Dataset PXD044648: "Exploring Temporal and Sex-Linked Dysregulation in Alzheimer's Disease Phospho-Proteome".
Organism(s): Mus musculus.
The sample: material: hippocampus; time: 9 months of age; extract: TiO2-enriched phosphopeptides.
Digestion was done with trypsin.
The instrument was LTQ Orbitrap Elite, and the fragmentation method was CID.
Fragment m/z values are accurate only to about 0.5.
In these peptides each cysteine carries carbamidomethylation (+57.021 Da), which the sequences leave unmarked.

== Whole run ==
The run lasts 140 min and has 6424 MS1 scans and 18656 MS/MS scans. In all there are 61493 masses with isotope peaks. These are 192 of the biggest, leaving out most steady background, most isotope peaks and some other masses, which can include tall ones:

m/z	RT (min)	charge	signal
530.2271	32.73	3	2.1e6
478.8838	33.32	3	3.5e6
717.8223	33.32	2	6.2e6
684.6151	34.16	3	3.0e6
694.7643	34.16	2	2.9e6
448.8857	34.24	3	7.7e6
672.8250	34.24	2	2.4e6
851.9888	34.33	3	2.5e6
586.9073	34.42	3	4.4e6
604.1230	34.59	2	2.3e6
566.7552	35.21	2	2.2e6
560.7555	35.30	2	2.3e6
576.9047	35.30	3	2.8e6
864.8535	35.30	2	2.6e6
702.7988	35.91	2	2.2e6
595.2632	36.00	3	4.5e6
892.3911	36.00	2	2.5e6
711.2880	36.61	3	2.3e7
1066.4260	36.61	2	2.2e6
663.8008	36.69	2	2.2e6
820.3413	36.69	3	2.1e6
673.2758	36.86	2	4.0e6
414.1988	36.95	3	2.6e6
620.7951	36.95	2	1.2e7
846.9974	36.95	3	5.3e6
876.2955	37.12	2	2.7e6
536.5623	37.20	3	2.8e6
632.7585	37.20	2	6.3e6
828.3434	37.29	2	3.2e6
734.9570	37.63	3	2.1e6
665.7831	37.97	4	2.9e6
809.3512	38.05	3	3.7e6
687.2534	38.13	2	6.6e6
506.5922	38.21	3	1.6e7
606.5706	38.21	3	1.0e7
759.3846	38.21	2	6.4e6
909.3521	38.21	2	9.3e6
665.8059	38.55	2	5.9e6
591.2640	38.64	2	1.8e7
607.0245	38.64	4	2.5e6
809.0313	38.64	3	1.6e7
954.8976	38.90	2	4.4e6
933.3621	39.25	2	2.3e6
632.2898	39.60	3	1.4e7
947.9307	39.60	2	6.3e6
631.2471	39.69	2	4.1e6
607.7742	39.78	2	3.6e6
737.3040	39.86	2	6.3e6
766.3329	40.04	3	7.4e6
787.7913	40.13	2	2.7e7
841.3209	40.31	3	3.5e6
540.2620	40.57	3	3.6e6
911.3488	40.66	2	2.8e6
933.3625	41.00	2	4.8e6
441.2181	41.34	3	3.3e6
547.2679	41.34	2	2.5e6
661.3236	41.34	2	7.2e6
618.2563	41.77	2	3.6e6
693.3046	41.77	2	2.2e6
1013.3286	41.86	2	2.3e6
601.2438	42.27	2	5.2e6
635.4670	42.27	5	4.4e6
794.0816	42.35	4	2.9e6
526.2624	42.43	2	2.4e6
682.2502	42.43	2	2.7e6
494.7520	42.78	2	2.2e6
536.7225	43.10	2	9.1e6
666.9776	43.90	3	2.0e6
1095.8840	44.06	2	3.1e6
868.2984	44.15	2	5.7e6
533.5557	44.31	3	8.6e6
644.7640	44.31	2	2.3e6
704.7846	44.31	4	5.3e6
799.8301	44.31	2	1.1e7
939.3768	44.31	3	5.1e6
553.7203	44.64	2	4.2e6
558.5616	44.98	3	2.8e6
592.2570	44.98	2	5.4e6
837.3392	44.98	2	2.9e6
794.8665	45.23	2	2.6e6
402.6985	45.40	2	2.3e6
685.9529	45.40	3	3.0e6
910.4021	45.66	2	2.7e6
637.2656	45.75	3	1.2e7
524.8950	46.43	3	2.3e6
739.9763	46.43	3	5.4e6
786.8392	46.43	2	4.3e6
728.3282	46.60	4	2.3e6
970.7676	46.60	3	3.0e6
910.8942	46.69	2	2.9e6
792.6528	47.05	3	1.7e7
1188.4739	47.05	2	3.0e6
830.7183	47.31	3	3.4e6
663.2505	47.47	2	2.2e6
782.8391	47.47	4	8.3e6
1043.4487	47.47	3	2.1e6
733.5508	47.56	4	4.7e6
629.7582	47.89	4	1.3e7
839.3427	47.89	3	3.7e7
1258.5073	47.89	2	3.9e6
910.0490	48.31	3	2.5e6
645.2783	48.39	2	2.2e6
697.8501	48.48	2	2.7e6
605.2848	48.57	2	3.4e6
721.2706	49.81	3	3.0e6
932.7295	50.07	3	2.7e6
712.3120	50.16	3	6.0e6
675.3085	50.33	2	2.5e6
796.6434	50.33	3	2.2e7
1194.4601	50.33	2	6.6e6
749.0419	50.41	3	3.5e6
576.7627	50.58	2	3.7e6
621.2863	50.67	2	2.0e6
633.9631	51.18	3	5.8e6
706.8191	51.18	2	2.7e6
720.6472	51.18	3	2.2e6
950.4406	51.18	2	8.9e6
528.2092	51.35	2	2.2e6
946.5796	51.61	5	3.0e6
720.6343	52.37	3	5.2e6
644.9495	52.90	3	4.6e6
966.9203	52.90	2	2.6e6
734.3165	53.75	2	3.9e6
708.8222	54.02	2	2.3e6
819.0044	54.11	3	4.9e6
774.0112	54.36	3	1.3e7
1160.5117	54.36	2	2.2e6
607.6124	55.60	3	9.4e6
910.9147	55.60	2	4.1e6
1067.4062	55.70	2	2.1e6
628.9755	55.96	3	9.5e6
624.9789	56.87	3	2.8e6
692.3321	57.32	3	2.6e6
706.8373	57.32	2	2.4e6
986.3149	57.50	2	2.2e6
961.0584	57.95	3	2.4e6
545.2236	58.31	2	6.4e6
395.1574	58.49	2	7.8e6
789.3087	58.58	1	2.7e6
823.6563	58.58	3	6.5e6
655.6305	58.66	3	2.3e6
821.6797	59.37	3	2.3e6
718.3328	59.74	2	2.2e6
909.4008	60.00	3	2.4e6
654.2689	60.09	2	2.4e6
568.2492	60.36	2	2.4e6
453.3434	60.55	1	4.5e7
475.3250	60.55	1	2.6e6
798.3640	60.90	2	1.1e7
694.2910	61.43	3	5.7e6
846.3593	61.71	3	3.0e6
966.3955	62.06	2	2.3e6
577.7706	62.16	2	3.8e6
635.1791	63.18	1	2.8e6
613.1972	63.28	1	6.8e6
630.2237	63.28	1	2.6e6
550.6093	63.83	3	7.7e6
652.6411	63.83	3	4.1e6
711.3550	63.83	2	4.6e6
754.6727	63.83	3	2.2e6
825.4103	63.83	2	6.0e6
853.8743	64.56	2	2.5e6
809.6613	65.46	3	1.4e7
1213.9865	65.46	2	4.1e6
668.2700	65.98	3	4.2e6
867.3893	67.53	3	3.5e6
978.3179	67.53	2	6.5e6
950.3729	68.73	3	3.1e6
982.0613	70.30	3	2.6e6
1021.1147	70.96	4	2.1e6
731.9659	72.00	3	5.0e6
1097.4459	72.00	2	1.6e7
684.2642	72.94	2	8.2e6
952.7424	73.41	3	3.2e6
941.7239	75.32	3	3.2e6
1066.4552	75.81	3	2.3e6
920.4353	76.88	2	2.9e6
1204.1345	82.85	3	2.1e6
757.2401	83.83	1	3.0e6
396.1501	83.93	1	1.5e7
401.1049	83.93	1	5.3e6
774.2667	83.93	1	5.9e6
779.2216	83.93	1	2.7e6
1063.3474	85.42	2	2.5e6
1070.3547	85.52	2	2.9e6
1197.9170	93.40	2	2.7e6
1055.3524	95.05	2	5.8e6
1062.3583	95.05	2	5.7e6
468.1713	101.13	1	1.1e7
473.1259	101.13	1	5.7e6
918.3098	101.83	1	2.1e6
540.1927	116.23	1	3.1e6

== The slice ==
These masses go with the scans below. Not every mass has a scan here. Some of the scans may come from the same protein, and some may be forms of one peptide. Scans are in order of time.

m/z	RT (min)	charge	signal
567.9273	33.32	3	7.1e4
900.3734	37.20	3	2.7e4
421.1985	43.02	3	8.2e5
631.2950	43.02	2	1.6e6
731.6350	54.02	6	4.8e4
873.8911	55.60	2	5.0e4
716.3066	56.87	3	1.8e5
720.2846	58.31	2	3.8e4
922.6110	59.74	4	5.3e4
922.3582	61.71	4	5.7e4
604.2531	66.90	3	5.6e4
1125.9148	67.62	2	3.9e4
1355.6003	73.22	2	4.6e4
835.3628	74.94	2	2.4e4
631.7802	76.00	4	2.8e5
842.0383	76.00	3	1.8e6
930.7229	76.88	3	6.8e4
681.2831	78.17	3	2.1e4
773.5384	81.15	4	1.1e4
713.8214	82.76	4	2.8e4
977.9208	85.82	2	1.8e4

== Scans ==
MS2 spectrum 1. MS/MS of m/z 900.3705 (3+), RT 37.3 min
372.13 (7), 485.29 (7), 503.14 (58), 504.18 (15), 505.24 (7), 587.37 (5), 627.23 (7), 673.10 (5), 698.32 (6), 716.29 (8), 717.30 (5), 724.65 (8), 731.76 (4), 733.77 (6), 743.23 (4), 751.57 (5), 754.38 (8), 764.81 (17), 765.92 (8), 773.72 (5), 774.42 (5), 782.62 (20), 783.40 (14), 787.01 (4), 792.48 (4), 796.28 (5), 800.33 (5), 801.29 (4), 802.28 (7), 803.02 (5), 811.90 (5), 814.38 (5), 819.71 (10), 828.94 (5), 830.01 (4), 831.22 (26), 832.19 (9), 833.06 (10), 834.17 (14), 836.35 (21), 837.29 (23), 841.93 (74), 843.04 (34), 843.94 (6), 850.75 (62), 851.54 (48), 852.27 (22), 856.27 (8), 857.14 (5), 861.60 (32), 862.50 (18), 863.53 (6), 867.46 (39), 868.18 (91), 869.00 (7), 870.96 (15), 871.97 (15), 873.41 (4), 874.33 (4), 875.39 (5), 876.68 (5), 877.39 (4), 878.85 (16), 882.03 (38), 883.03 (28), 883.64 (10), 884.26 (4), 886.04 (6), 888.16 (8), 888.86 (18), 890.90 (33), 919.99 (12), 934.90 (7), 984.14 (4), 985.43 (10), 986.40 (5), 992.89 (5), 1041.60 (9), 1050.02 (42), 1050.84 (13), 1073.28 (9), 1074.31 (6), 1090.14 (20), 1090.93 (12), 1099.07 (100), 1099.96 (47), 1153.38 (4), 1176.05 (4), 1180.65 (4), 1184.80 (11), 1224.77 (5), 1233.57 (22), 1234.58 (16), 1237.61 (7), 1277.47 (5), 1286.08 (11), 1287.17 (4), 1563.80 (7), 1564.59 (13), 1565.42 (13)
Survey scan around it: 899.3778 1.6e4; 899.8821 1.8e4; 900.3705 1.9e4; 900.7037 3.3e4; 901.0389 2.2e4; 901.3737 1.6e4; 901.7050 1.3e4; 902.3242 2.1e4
Possible sequences:
1) KIESEEDTNQERS[Phospho]PDNEDPGDSK	80%
2) KIESEEDT[Phospho]NQERSPDNEDPGDSK	20%
Peak labels for the leading candidate: 503.14: y5; 504.18: y5 M+1; 587.37: b5; 698.32: b6-H2O; 716.29: b6; 717.30: b6 M+1; 764.81: b13-H3PO4^2; 831.22: b7; 832.19: b7 M+1; 868.18: precursor-H3PO4^3; 870.96: b15-H3PO4^2; 886.04: y16-H3PO4^2; 919.99: b15^2; 934.90: y16^2; 1041.60: b17^2; 1050.02: b18-H3PO4^2; 1073.28: y10; 1074.31: y10 M+1; 1090.14: b18-H2O^2; 1099.07: b18^2; 1176.05: b20^2; 1184.80: b21-H3PO4^2; 1233.57: b21^2; 1286.08: y22^2

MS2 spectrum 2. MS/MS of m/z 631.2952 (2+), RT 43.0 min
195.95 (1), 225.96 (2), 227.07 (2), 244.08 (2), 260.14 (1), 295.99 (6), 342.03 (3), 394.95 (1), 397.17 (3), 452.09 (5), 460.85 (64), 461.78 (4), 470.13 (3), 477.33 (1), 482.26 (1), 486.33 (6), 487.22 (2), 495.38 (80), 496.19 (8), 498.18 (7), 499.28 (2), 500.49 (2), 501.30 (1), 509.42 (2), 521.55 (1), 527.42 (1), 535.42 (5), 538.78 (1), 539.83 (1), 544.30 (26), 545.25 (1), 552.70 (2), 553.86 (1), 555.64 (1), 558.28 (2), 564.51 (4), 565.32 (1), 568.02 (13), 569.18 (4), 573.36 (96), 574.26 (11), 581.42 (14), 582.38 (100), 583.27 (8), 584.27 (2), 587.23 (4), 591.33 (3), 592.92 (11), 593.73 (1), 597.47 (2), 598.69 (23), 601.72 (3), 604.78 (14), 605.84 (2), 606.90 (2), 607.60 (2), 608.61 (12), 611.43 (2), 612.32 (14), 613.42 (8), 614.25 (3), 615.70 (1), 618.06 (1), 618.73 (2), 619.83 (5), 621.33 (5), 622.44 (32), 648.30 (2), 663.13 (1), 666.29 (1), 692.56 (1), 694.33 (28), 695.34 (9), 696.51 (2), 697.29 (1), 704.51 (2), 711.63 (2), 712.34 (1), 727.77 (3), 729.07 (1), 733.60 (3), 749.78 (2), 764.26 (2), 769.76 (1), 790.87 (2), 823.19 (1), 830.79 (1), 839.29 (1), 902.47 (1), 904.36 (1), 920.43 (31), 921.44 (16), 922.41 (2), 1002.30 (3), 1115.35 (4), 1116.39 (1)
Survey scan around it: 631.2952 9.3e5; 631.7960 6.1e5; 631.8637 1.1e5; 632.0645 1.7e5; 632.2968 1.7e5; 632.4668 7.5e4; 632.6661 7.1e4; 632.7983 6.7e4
Possible sequences:
1) SSS[Phospho]PEPVTHLK	99%
Peak labels: 244.08: b3-H3PO4; 342.03: b3; 397.17: y3; 460.85: y8^2; 470.13: b5-H3PO4; 495.38: y9-H3PO4^2; 498.18: y4; 499.28: y4 M+1; 544.30: y9^2; 568.02: b5; 569.18: b5 M+1; 582.38: precursor-H3PO4^2; 597.47: y5; 622.44: precursor-H2O^2; 694.33: y6; 695.34: y6 M+1; 904.36: b9-H3PO4; 920.43: y8; 921.44: y8 M+1; 1002.30: b9; 1115.35: b10; 1116.39: b10 M+1

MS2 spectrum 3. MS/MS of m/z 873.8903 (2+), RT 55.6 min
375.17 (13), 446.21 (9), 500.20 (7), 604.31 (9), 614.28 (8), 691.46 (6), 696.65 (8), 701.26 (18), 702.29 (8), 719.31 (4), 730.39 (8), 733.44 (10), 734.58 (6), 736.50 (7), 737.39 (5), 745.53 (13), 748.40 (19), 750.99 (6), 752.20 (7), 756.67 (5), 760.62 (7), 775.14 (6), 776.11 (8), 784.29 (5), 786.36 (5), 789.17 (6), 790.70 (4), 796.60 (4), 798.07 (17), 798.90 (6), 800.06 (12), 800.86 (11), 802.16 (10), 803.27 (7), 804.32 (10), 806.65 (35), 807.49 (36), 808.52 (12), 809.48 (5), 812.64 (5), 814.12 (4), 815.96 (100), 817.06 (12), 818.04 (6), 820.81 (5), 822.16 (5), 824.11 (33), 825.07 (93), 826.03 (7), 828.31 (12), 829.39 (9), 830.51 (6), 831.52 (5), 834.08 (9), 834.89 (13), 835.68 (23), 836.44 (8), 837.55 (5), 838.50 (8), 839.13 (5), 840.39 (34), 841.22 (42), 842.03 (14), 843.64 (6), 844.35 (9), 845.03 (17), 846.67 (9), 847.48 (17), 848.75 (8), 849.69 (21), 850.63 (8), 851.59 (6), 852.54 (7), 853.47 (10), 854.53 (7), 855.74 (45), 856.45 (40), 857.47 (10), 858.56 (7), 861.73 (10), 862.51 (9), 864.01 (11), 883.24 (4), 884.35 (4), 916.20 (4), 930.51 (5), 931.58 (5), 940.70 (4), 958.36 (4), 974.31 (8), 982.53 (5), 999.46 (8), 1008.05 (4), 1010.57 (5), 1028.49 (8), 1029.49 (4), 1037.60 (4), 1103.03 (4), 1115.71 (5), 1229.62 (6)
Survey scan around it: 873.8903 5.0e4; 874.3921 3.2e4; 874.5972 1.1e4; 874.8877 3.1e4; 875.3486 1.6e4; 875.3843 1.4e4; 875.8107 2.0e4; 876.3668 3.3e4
Possible sequences:
1) EQLM[Oxidation]NSS[Phospho]LGSGTASLR	90%
2) EQLM[Oxidation]NSSLGS[Phospho]GTASLR	5%
Peak labels for the leading candidate: 375.17: y3; 446.21: y4; 500.20: b4-H2O; 604.31: y6; 614.28: b5-H2O; 701.26: b6-H2O; 719.31: b6; 730.39: y8-H2O; 745.53: y14^2; 748.40: y8; 825.07: precursor-H3PO4^2; 930.51: y10-H3PO4; 958.36: b9-H3PO4; 999.46: b8; 1028.49: y10; 1029.49: y10 M+1; 1229.62: y12

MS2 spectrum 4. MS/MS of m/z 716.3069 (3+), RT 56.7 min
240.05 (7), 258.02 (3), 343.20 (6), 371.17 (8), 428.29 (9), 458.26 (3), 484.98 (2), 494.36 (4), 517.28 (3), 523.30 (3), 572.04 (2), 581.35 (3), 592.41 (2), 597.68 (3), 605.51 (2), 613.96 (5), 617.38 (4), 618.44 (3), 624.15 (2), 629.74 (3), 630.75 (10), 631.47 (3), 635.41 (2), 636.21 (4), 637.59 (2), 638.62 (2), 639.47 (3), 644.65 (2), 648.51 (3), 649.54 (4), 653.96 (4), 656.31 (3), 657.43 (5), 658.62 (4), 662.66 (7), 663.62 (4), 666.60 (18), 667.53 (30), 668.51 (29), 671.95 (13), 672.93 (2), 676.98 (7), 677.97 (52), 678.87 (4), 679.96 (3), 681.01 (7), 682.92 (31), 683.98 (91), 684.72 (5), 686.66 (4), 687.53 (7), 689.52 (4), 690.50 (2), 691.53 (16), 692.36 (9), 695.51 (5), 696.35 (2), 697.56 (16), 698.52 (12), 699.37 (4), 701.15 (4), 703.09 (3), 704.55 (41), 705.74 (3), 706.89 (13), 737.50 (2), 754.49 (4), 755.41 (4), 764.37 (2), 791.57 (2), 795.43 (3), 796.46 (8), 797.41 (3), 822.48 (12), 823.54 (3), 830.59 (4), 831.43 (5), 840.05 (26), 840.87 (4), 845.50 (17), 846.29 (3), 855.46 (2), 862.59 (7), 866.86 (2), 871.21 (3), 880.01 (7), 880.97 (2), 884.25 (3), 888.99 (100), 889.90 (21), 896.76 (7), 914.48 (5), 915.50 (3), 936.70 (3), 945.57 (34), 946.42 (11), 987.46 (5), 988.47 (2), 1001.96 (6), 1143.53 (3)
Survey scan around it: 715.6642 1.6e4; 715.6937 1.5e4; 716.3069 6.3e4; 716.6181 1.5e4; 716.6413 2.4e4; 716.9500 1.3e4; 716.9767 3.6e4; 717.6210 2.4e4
Possible sequences:
1) GSLIST[Phospho]DSGNS[Phospho]LPDRNPEK	70%
2) GSLIST[Phospho]DS[Phospho]GNSLPDRNPEK	20%
Peak labels for the leading candidate: 371.17: b4; 428.29: y7^2; 458.26: b5; 630.75: y16^3; 656.31: b7-H3PO4; 683.98: precursor-H3PO4^3; 697.56: y12^2 or y18^3; 840.05: y15-H3PO4^2; 845.50: y14^2; 855.46: y7; 888.99: y15^2; 914.48: b10-H3PO4; 915.50: b10-H3PO4 M+1; 945.57: y16^2

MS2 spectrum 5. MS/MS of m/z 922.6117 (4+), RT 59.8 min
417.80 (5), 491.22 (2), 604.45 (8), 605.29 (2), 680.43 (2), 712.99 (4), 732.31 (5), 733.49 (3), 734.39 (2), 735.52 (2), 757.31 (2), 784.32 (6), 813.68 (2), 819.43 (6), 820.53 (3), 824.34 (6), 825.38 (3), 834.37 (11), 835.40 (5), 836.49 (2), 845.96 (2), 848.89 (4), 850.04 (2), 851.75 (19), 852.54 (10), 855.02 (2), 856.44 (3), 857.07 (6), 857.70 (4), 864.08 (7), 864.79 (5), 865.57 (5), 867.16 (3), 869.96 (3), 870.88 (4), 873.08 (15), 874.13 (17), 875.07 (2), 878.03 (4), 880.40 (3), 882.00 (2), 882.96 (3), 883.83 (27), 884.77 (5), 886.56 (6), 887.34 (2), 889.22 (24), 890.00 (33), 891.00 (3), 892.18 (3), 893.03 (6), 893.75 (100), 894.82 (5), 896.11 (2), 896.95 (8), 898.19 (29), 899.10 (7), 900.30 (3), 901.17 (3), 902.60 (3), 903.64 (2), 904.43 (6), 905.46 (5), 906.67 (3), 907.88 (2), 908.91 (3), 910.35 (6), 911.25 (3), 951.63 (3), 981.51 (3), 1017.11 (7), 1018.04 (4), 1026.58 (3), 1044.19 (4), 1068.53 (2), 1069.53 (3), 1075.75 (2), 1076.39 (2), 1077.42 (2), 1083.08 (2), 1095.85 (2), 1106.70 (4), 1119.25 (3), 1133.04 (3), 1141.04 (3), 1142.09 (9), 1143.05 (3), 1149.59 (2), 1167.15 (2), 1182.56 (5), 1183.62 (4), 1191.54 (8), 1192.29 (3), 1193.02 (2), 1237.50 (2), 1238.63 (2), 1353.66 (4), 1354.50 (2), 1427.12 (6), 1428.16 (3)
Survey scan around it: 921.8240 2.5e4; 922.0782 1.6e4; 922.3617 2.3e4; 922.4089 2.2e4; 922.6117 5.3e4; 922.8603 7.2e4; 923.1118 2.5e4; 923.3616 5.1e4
Possible sequences:
1) GPSS[Phospho]QEDESGGLEDS[Phospho]PDRGACSTPEM[Oxidation]PQFESVK selected as M+1	15%
2) GPS[Phospho]SQEDESGGLEDS[Phospho]PDRGACSTPEM[Oxidation]PQFESVK selected as M+1	15%
3) GPSS[Phospho]QEDESGGLEDSPDRGACST[Phospho]PEM[Oxidation]PQFESVK selected as M+1	5%
4) another sequence or form	65%
Peak labels for the leading candidate: 604.45: y10^2; 834.37: y7; 835.40: y7 M+1; 893.75: y25-H3PO4^3; 898.19: precursor-H3PO4^4; 910.35: b8; 911.25: b8 M+1; 981.51: y8; 1141.04: b22-H3PO4^2; 1191.54: b23-H3PO4^2

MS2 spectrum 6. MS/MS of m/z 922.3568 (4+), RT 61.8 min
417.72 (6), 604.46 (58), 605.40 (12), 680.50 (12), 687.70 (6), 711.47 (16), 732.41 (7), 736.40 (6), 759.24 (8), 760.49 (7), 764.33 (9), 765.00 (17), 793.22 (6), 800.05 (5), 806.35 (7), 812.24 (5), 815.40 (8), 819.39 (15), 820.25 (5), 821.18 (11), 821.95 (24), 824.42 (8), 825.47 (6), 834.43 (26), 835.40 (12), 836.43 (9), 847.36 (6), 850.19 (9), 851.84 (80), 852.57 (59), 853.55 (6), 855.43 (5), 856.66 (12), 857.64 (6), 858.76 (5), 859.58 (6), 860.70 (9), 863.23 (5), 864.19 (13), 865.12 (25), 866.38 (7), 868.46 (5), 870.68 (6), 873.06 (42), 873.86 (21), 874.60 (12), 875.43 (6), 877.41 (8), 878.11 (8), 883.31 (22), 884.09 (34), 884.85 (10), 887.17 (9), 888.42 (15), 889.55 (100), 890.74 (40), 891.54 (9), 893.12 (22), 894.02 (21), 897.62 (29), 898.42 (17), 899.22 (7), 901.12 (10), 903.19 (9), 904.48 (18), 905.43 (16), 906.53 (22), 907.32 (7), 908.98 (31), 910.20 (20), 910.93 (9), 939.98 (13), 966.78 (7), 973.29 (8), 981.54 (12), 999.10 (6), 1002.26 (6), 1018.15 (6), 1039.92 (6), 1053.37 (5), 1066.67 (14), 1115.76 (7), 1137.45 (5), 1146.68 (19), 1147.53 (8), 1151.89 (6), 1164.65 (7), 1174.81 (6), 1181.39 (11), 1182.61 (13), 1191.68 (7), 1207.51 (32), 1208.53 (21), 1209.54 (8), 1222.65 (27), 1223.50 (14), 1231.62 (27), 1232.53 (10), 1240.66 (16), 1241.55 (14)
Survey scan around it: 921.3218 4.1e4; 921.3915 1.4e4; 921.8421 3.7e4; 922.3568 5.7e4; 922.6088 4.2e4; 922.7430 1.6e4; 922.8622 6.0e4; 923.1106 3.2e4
Possible sequences:
1) GPSS[Phospho]QEDESGGLEDS[Phospho]PDRGACSTPEM[Oxidation]PQFESVK	30%
2) GPS[Phospho]SQEDESGGLEDS[Phospho]PDRGACSTPEM[Oxidation]PQFESVK	25%
3) GPSS[Phospho]QEDESGGLEDSPDRGACST[Phospho]PEM[Oxidation]PQFESVK	5%
4) GPS[Phospho]SQEDESGGLEDSPDRGACST[Phospho]PEM[Oxidation]PQFESVK	5%
5) another sequence or form	35%
Peak labels for the leading candidate: 604.46: y10^2; 812.24: b8-H3PO4; 834.43: y7; 835.40: y7 M+1; 893.12: b8-NH3; 981.54: y8; 1066.67: b20^2; 1146.68: b21^2; 1191.68: b23-H3PO4^2; 1207.51: y10; 1208.53: y10 M+1; 1240.66: b23^2

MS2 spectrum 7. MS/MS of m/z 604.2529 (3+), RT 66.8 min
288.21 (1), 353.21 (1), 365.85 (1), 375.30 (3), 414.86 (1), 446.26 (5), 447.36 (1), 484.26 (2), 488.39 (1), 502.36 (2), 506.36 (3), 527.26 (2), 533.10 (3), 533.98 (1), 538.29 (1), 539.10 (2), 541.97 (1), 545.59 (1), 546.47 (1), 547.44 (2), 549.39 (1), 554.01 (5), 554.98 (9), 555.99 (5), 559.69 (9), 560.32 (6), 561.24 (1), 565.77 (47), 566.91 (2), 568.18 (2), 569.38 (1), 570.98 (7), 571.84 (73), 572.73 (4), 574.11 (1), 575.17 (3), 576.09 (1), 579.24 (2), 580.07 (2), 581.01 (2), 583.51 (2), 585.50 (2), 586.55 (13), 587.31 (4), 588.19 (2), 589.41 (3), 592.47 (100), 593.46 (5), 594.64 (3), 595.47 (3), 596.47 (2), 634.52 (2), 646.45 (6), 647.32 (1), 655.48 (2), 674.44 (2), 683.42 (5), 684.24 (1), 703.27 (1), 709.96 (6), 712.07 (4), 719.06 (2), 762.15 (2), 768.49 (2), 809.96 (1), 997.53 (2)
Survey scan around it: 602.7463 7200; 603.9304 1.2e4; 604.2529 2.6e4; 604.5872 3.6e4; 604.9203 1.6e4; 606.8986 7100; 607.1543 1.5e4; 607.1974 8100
Possible sequences:
1) EQLMNSS[Phospho]LGS[Phospho]GTASLR	60%
2) EQLMNS[Phospho]SLGS[Phospho]GTASLR	20%
3) EQLMNSS[Phospho]LGSGT[Phospho]ASLR	10%
4) EQLMNS[Phospho]S[Phospho]LGSGTASLR	5%
Peak labels for the leading candidate: 375.30: y3; 446.26: y4; 447.36: y4 M+1; 484.26: b4-H2O; 502.36: b4; 554.98: y10^2; 571.84: precursor-H3PO4^3; 586.55: y6-H2O; 634.52: b12-H3PO4^2; 655.48: y12^2; 683.42: b12^2

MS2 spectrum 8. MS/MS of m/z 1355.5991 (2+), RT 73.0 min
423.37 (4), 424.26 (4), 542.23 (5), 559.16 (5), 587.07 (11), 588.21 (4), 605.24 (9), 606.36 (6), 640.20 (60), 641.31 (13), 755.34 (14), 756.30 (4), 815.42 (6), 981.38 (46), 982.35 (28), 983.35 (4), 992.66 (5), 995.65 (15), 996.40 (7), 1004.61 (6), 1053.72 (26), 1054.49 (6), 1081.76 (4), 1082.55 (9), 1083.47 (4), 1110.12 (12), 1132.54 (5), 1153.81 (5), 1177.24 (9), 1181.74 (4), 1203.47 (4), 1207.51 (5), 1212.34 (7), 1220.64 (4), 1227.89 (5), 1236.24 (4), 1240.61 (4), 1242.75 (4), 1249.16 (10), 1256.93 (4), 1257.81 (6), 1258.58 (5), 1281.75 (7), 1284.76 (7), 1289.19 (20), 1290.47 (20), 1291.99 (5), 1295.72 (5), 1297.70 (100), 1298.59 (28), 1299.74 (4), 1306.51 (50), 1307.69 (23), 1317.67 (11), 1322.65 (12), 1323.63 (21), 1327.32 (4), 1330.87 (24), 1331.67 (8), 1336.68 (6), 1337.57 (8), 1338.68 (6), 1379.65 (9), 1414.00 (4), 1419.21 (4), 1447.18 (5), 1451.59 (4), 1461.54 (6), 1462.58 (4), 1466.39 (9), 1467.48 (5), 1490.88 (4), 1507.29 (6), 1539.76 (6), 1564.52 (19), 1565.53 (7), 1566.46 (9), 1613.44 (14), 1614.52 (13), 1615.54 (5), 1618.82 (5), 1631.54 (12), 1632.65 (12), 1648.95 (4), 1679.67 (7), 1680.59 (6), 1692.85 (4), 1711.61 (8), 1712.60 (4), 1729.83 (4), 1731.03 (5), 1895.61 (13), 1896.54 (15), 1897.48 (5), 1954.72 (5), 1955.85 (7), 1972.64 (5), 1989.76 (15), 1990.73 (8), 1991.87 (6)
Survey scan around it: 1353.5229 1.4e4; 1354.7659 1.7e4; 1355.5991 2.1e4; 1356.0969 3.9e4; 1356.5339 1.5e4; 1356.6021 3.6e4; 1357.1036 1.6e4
Possible sequences:
1) GAIYSIPISEDGGGGSS[Phospho]TPEDPAEAPR	70%
2) GAIYSIPISEDGGGGSST[Phospho]PEDPAEAPR	15%
3) GAIYSIPISEDGGGGS[Phospho]STPEDPAEAPR	15%
Peak labels for the leading candidate: 605.24: b6; 640.20: y6; 641.31: y6 M+1; 755.34: y7; 756.30: y7 M+1; 815.42: b8; 981.38: y9; 982.35: y9 M+1; 1082.55: y10; 1083.47: y10 M+1; 1110.12: y22^2; 1203.47: b12; 1306.51: precursor-H3PO4^2; 1317.67: b14; 1461.54: b16; 1462.58: b16 M+1; 1564.52: y16; 1565.53: y16 M+1; 1631.54: b18-H3PO4; 1632.65: b18-H3PO4 M+1; 1679.67: y17; 1680.59: y17 M+1; 1711.61: b18-H2O; 1712.60: b18-H2O M+1; 1895.61: y19; 1896.54: y19 M+1; 1955.85: b20

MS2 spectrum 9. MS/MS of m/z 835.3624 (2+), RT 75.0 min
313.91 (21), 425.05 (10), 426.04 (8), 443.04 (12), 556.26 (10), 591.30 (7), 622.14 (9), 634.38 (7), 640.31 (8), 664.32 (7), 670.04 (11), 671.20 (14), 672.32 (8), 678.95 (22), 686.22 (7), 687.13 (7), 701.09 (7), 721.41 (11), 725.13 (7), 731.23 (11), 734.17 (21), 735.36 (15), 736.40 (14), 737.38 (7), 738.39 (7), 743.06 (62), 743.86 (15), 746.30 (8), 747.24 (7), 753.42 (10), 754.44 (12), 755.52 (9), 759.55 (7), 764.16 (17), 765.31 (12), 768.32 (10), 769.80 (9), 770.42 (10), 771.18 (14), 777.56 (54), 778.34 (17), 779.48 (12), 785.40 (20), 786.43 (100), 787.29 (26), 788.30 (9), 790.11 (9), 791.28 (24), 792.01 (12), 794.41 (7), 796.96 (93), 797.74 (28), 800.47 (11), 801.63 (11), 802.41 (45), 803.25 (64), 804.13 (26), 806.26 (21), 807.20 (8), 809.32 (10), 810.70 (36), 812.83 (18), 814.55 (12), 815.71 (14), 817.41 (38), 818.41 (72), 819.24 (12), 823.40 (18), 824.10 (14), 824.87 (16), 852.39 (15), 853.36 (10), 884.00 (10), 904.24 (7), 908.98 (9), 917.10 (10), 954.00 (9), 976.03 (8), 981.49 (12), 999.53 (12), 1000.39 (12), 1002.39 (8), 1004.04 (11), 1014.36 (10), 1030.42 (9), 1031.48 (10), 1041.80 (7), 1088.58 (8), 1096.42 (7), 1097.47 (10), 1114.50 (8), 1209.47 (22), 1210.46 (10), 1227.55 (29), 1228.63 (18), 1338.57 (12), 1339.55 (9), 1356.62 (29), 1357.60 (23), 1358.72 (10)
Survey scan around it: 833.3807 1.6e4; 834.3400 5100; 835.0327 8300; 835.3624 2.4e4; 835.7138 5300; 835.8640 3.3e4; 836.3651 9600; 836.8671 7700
Possible sequences:
1) EIHPYLVM[Oxidation]DLEQS[Phospho]	99%
Peak labels: 313.91: y2; 425.05: y3-H2O; 443.04: y3; 556.26: y4; 622.14: b5-H2O; 640.31: b5; 671.20: y5; 743.06: b12^2; 753.42: b6; 786.43: precursor-H3PO4^2; 818.41: y6; 852.39: b7; 853.36: b7 M+1; 917.10: y7; 981.49: b8-H2O; 999.53: b8; 1030.42: y8; 1096.42: b9-H2O; 1114.50: b9; 1209.47: b10-H2O; 1210.46: b10-H2O M+1; 1227.55: b10; 1228.63: b10 M+1; 1338.57: b11-H2O; 1339.55: b11-H2O M+1; 1356.62: b11; 1357.60: b11 M+1

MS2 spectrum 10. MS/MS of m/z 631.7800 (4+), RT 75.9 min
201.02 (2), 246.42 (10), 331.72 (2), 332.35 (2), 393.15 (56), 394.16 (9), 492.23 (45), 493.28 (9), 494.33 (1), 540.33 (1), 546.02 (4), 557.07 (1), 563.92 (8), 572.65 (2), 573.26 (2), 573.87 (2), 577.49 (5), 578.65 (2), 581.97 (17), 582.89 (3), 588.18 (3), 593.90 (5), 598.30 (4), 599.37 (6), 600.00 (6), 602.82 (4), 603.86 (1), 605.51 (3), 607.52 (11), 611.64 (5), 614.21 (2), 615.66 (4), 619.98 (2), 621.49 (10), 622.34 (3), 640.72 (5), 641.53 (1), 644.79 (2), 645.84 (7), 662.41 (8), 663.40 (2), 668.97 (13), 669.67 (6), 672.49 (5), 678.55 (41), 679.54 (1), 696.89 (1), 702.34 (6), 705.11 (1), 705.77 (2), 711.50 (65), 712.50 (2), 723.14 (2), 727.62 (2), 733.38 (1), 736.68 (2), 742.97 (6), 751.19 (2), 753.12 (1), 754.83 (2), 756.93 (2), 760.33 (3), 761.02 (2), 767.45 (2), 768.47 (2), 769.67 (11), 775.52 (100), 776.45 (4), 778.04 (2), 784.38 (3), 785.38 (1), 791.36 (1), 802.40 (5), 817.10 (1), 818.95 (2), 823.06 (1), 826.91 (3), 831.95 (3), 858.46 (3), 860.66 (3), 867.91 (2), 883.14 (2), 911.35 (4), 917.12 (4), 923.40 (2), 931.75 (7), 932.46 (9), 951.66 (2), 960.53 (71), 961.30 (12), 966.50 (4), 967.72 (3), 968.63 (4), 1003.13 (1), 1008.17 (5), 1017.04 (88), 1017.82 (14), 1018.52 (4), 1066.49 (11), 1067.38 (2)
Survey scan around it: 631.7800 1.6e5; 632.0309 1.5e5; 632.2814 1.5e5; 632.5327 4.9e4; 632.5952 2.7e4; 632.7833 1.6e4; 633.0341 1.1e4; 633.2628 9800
Possible sequences:
1) SLPELDRDKS[Phospho]DSET[Phospho]EGLVFAR	40%
2) S[Phospho]LPELDRDKSDSET[Phospho]EGLVFAR	30%
3) SLPELDRDKS[Phospho]DS[Phospho]ETEGLVFAR	15%
4) S[Phospho]LPELDRDKSDS[Phospho]ETEGLVFAR	10%
Peak labels for the leading candidate: 201.02: b2; 246.42: y2 or y4^2; 393.15: y3; 394.16: y3 M+1; 492.23: y4; 493.28: y4 M+1; 605.51: y5; 607.52: precursor-H3PO4^4; 619.98: b11-H3PO4^2; 662.41: y6; 668.97: b11^2; 678.55: b17^3; 711.50: b18^3; 769.67: y19-H2O^3 or y19-NH3^3; 775.52: y19^3; 883.14: b15-H3PO4^2; 911.35: b16-H3PO4^2; 960.53: b16^2; 1017.04: b17^2; 1066.49: b18^2

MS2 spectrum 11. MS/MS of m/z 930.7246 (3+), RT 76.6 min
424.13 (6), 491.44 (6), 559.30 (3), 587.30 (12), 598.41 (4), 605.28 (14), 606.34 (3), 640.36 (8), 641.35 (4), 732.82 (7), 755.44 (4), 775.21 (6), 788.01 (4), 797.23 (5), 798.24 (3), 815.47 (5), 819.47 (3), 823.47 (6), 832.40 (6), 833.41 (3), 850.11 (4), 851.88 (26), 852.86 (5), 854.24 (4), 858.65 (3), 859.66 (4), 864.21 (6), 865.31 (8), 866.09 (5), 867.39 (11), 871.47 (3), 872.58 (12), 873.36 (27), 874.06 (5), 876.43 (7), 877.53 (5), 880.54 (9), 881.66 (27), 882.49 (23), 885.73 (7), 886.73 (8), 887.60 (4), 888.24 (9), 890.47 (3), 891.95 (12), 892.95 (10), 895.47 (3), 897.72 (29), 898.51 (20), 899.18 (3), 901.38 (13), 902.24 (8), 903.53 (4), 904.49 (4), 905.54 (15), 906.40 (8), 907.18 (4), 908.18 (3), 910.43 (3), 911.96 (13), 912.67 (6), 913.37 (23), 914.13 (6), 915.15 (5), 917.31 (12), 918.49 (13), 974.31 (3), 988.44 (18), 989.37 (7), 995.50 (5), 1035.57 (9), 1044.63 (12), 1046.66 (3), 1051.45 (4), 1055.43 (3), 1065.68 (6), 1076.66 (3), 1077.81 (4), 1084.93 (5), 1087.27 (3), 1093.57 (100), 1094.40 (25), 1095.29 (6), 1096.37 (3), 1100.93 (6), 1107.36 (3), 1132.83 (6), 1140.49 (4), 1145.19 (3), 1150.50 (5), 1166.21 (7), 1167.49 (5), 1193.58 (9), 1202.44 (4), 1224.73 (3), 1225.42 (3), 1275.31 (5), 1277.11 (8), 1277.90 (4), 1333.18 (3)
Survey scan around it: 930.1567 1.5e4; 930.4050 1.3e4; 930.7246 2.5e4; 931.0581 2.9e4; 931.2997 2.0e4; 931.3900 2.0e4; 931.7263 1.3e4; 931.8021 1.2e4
Possible sequences:
1) GAIYSIPISEDGGGGS[Phospho]ST[Phospho]PEDPAEAPR	25%
2) GAIYSIPISEDGGGGSS[Phospho]T[Phospho]PEDPAEAPR	20%
3) GAIYSIPISEDGGGGS[Phospho]S[Phospho]TPEDPAEAPR	15%
4) GAIYSIPIS[Phospho]EDGGGGSST[Phospho]PEDPAEAPR	15%
5) another sequence or form	25%
Peak labels for the leading candidate: 587.30: b6-H2O; 605.28: b6; 606.34: b6 M+1; 640.36: y6; 641.35: y6 M+1; 755.44: y7; 815.47: b8; 867.39: y8-NH3; 880.54: y17^2; 905.54: b18^2; 988.44: y19^2; 1044.63: y21-H3PO4^2 or y20^2; 1093.57: y21^2; 1193.58: y23^2

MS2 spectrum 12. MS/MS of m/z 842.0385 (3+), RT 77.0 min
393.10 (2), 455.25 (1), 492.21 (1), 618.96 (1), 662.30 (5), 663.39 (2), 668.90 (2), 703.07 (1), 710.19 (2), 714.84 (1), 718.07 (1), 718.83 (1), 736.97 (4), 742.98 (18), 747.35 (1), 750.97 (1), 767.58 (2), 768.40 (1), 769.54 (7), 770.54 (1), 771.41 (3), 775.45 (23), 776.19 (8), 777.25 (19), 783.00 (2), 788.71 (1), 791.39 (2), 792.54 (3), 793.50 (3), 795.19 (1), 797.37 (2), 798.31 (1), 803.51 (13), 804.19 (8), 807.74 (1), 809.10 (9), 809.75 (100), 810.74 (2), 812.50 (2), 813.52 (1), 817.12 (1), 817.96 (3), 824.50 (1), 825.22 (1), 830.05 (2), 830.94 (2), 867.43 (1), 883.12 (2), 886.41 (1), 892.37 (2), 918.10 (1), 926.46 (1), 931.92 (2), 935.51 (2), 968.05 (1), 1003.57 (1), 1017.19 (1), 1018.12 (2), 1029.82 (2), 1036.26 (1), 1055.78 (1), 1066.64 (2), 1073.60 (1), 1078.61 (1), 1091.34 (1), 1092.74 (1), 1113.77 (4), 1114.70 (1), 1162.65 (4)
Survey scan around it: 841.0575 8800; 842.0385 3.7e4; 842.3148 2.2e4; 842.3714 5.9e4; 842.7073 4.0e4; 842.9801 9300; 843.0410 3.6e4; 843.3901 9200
Possible sequences:
1) SLPELDRDKS[Phospho]DS[Phospho]ETEGLVFAR	80%
2) SLPELDRDKS[Phospho]DSET[Phospho]EGLVFAR	10%
Peak labels for the leading candidate: 662.30: y6; 663.39: y6 M+1; 668.90: b11^2; 742.98: y18^3 or y19-H3PO4^3; 775.45: y19^3; 809.75: precursor-H3PO4^3; 892.37: y8; 1066.64: b18^2; 1162.65: y19^2

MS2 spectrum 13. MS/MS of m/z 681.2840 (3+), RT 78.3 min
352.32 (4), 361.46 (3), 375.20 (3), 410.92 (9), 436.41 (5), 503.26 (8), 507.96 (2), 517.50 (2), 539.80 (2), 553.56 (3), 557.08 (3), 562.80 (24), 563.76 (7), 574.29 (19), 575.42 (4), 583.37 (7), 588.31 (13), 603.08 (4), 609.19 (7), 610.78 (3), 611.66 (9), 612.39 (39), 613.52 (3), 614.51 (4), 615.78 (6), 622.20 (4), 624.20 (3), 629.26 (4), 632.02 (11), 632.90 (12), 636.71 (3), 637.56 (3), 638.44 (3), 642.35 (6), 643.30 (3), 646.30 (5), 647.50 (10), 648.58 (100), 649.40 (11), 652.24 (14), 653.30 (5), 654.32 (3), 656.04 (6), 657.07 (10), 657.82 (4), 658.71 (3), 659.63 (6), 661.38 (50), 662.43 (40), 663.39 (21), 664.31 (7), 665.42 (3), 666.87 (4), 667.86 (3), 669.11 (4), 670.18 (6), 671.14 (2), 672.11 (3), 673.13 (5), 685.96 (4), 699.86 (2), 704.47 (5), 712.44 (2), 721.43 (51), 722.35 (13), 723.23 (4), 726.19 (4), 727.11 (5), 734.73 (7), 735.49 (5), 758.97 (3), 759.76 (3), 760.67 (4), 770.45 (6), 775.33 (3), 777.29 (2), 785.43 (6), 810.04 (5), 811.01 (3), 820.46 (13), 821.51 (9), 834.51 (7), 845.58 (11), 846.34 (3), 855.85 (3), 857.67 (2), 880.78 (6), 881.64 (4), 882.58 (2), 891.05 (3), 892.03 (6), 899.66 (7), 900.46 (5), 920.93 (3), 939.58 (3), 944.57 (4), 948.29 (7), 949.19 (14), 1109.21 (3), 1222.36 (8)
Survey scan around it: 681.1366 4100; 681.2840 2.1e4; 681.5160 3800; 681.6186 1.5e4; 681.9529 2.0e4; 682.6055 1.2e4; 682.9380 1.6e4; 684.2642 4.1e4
Possible sequences:
1) DKSDS[Phospho]ET[Phospho]EGLVFAQDLK	40%
2) DKS[Phospho]DS[Phospho]ETEGLVFAQDLK	35%
3) DKS[Phospho]DSET[Phospho]EGLVFAQDLK	20%
Peak labels for the leading candidate: 375.20: y3; 410.92: y7^2; 503.26: y4; 562.80: b10-H3PO4^2; 574.29: y5; 575.42: y5 M+1; 611.66: b10^2; 612.39: b11-H3PO4^2; 648.58: precursor-H3PO4^3; 652.24: b11-H2O^2; 661.38: b11^2; 685.96: b12-H3PO4^2; 721.43: y6; 722.35: y6 M+1; 785.43: b14-H3PO4^2; 820.46: y7; 821.51: y7 M+1; 1109.21: b9; 1222.36: b10

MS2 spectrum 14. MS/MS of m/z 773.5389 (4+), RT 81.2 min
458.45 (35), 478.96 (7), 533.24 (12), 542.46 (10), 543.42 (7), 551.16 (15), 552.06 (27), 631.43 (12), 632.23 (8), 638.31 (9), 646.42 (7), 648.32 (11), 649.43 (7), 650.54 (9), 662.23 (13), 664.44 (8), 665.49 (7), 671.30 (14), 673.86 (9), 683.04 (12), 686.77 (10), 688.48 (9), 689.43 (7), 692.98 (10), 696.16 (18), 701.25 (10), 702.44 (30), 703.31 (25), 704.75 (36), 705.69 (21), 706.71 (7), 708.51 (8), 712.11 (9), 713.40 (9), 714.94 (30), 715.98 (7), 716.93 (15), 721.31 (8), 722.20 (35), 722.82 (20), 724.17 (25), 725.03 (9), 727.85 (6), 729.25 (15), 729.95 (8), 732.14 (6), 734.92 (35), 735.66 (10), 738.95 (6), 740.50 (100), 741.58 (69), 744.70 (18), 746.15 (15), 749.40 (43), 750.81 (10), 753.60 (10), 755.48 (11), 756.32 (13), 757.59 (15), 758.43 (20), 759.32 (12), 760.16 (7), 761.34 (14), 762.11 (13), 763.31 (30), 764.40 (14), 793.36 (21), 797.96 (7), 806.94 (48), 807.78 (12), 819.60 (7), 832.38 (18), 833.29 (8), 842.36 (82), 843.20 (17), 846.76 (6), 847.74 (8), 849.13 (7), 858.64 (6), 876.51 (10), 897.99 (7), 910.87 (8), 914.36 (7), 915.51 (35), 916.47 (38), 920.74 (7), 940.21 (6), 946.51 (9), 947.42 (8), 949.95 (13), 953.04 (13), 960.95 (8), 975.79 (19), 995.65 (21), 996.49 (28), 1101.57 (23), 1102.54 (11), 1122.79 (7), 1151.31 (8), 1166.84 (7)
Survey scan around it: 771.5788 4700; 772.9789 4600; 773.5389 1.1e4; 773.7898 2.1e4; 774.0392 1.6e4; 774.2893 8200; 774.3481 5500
Possible sequences:
1) ATDS[Phospho]HS[Phospho]DS[Phospho]EEELAAFCPQLDDSTVAR	40%
2) AT[Phospho]DS[Phospho]HSDS[Phospho]EEELAAFCPQLDDSTVAR	20%
3) AT[Phospho]DSHS[Phospho]DS[Phospho]EEELAAFCPQLDDSTVAR	20%
4) AT[Phospho]DS[Phospho]HS[Phospho]DSEEELAAFCPQLDDSTVAR	15%
Peak labels for the leading candidate: 533.24: y5; 648.32: y6; 704.75: y12^2; 714.94: b11^2; 722.20: b12-H3PO4^2; 740.50: y13^2; 749.40: precursor-H3PO4^4; 763.31: y7; 764.40: y7 M+1; 793.36: b14-H3PO4^2; 806.94: b13^2; 832.38: y15^2; 842.36: b14^2; 876.51: y8; 995.65: b17-H3PO4^2 or b16^2; 1101.57: y10; 1102.54: y10 M+1

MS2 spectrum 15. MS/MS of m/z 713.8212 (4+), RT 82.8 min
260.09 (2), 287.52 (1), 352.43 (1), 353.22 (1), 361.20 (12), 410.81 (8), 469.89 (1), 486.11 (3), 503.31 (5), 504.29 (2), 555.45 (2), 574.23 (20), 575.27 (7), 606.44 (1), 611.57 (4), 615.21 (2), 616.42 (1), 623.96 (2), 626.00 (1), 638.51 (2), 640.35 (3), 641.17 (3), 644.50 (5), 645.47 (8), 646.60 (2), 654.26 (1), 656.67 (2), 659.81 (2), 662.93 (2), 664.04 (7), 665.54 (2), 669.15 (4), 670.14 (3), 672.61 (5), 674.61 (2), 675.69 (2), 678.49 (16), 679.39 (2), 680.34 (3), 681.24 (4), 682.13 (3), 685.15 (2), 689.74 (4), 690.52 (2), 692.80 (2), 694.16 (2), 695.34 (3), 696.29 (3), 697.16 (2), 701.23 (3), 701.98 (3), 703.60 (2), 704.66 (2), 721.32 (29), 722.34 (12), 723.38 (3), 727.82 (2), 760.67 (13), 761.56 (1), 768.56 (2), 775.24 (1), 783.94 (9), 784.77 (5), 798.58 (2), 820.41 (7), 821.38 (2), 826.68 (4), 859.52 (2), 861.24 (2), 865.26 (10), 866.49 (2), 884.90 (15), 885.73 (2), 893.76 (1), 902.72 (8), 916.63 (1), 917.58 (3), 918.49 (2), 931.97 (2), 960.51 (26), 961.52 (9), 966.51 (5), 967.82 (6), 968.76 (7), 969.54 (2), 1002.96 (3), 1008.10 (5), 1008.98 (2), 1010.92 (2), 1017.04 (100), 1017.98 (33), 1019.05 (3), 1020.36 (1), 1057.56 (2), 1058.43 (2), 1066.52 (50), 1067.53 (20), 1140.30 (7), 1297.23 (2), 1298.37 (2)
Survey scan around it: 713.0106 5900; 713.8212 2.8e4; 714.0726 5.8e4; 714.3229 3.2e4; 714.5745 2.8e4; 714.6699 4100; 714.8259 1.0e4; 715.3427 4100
Possible sequences:
1) S[Phospho]LPELDRDKSDSET[Phospho]EGLVFAQDLK	30%
2) S[Phospho]LPELDRDKS[Phospho]DSETEGLVFAQDLK	25%
3) S[Phospho]LPELDRDKSDS[Phospho]ETEGLVFAQDLK	15%
4) SLPELDRDKS[Phospho]DSET[Phospho]EGLVFAQDLK	10%
5) another sequence or form	20%
Peak labels for the leading candidate: 361.20: y6^2; 410.81: y7^2; 503.31: y4; 504.29: y4 M+1; 574.23: y5; 575.27: y5 M+1; 678.49: b17^3; 721.32: y6; 722.34: y6 M+1; 760.67: b19^3; 783.94: b20^3; 820.41: y7; 821.38: y7 M+1; 865.26: b22^3; 931.97: b15^2; 960.51: b16^2; 967.82: b17-H3PO4^2; 1017.04: b17^2; 1066.52: b18^2

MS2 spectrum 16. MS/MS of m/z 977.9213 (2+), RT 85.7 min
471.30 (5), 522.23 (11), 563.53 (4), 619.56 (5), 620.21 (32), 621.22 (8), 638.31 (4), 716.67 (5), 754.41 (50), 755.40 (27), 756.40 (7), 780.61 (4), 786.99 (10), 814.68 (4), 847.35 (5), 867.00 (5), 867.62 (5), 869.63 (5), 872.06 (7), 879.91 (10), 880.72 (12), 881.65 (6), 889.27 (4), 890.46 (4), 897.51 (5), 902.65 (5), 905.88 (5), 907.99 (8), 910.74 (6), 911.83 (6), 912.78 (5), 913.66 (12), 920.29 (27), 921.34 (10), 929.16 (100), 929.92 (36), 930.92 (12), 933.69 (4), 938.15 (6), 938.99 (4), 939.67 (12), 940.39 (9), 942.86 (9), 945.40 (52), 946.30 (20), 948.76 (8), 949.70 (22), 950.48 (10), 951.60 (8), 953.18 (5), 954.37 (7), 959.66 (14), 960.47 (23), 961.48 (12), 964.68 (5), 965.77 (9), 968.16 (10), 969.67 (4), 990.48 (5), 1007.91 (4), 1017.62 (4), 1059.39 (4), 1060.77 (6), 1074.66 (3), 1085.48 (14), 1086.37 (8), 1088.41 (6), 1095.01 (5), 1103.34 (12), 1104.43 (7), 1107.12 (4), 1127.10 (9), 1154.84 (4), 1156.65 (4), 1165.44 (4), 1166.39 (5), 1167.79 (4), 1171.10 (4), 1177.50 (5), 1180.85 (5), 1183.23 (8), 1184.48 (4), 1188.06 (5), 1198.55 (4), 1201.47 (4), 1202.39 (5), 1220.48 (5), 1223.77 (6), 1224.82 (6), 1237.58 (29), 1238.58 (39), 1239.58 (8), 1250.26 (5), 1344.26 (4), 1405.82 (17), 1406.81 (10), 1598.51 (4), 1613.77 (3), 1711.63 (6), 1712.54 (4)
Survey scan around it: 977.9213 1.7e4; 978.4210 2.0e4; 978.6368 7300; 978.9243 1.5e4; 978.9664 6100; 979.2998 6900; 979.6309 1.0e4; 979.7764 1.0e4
Possible sequences:
1) SGS[Phospho]AS[Phospho]PAPGDTLPWNLPK	45%
2) S[Phospho]GSAS[Phospho]PAPGDTLPWNLPK	45%
3) S[Phospho]GS[Phospho]ASPAPGDTLPWNLPK	5%
Peak labels for the leading candidate: 471.30: y4; 522.23: a5; 620.21: b7-H3PO4; 621.22: b7-H3PO4 M+1; 754.41: y6; 755.40: y6 M+1; 786.99: y14^2; 867.62: y7; 889.27: b10-H3PO4; 929.16: precursor-H3PO4^2; 990.48: b11-H3PO4; 1088.41: b11; 1103.34: b12-H3PO4; 1104.43: b12-H3PO4 M+1; 1201.47: b12; 1237.58: y11; 1405.82: y13; 1406.81: y13 M+1; 1598.51: b15; 1613.77: b16-H3PO4; 1711.63: b16; 1712.54: b16 M+1

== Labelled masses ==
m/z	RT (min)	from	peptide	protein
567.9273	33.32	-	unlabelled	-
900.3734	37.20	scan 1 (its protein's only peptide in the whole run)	KIESEEDTNQERS[Phospho]PDNEDPGDSK (site uncertain)	Golph3l (rests on one peptide)
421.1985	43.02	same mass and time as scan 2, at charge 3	SSS[Phospho]PEPVTHLK	Arhgap1
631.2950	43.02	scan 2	SSS[Phospho]PEPVTHLK	Arhgap1
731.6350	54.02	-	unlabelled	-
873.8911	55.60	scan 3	EQLM[Oxidation]NSS[Phospho]LGSGTASLR (site uncertain)	Dlg4
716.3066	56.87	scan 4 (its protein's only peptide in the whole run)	GSLIST[Phospho]DSGNS[Phospho]LPDRNPEK (site uncertain)	Dock9 (rests on one peptide)
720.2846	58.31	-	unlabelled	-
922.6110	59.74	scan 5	GPSS[Phospho]QEDESGGLEDS[Phospho]PDRGACSTPEM[Oxidation]PQFESVK selected as M+1 (only a guess)	Epb41l1, if the peptide is right
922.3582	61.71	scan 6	GPSS[Phospho]QEDESGGLEDS[Phospho]PDRGACSTPEM[Oxidation]PQFESVK (only a guess)	Epb41l1, if the peptide is right
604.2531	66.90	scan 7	EQLMNSS[Phospho]LGS[Phospho]GTASLR (site uncertain)	Dlg4
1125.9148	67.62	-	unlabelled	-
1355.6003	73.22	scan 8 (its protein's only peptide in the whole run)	GAIYSIPISEDGGGGSS[Phospho]TPEDPAEAPR (site uncertain)	Bcan (rests on one peptide)
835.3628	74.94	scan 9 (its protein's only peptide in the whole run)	EIHPYLVM[Oxidation]DLEQS[Phospho]	Pycard (rests on one peptide)
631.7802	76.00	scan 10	SLPELDRDKS[Phospho]DSET[Phospho]EGLVFAR (site uncertain)	a variant or close relative of Epb41l1
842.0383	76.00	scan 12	SLPELDRDKS[Phospho]DS[Phospho]ETEGLVFAR (site uncertain)	a variant or close relative of Epb41l1
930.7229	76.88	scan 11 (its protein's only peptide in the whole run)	GAIYSIPISEDGGGGS[Phospho]ST[Phospho]PEDPAEAPR (only a guess)	Bcan, if the peptide is right (rests on one peptide)
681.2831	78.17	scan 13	DKSDS[Phospho]ET[Phospho]EGLVFAQDLK (site uncertain)	Epb41l1
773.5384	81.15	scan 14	ATDS[Phospho]HS[Phospho]DS[Phospho]EEELAAFCPQLDDSTVAR (site uncertain)	Retreg3
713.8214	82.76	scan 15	S[Phospho]LPELDRDKSDSET[Phospho]EGLVFAQDLK (site uncertain)	Epb41l1
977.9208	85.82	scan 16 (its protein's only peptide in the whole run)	SGS[Phospho]AS[Phospho]PAPGDTLPWNLPK (site uncertain)	Dst (rests on one peptide)

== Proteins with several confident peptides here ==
- Scans 10, 12, 13 and 15: 3 peptides of Band 4.1-like protein 1 (Epb41l1, Q9Z2H5) or of its close relatives. Scans 5 and 6 may belong here too.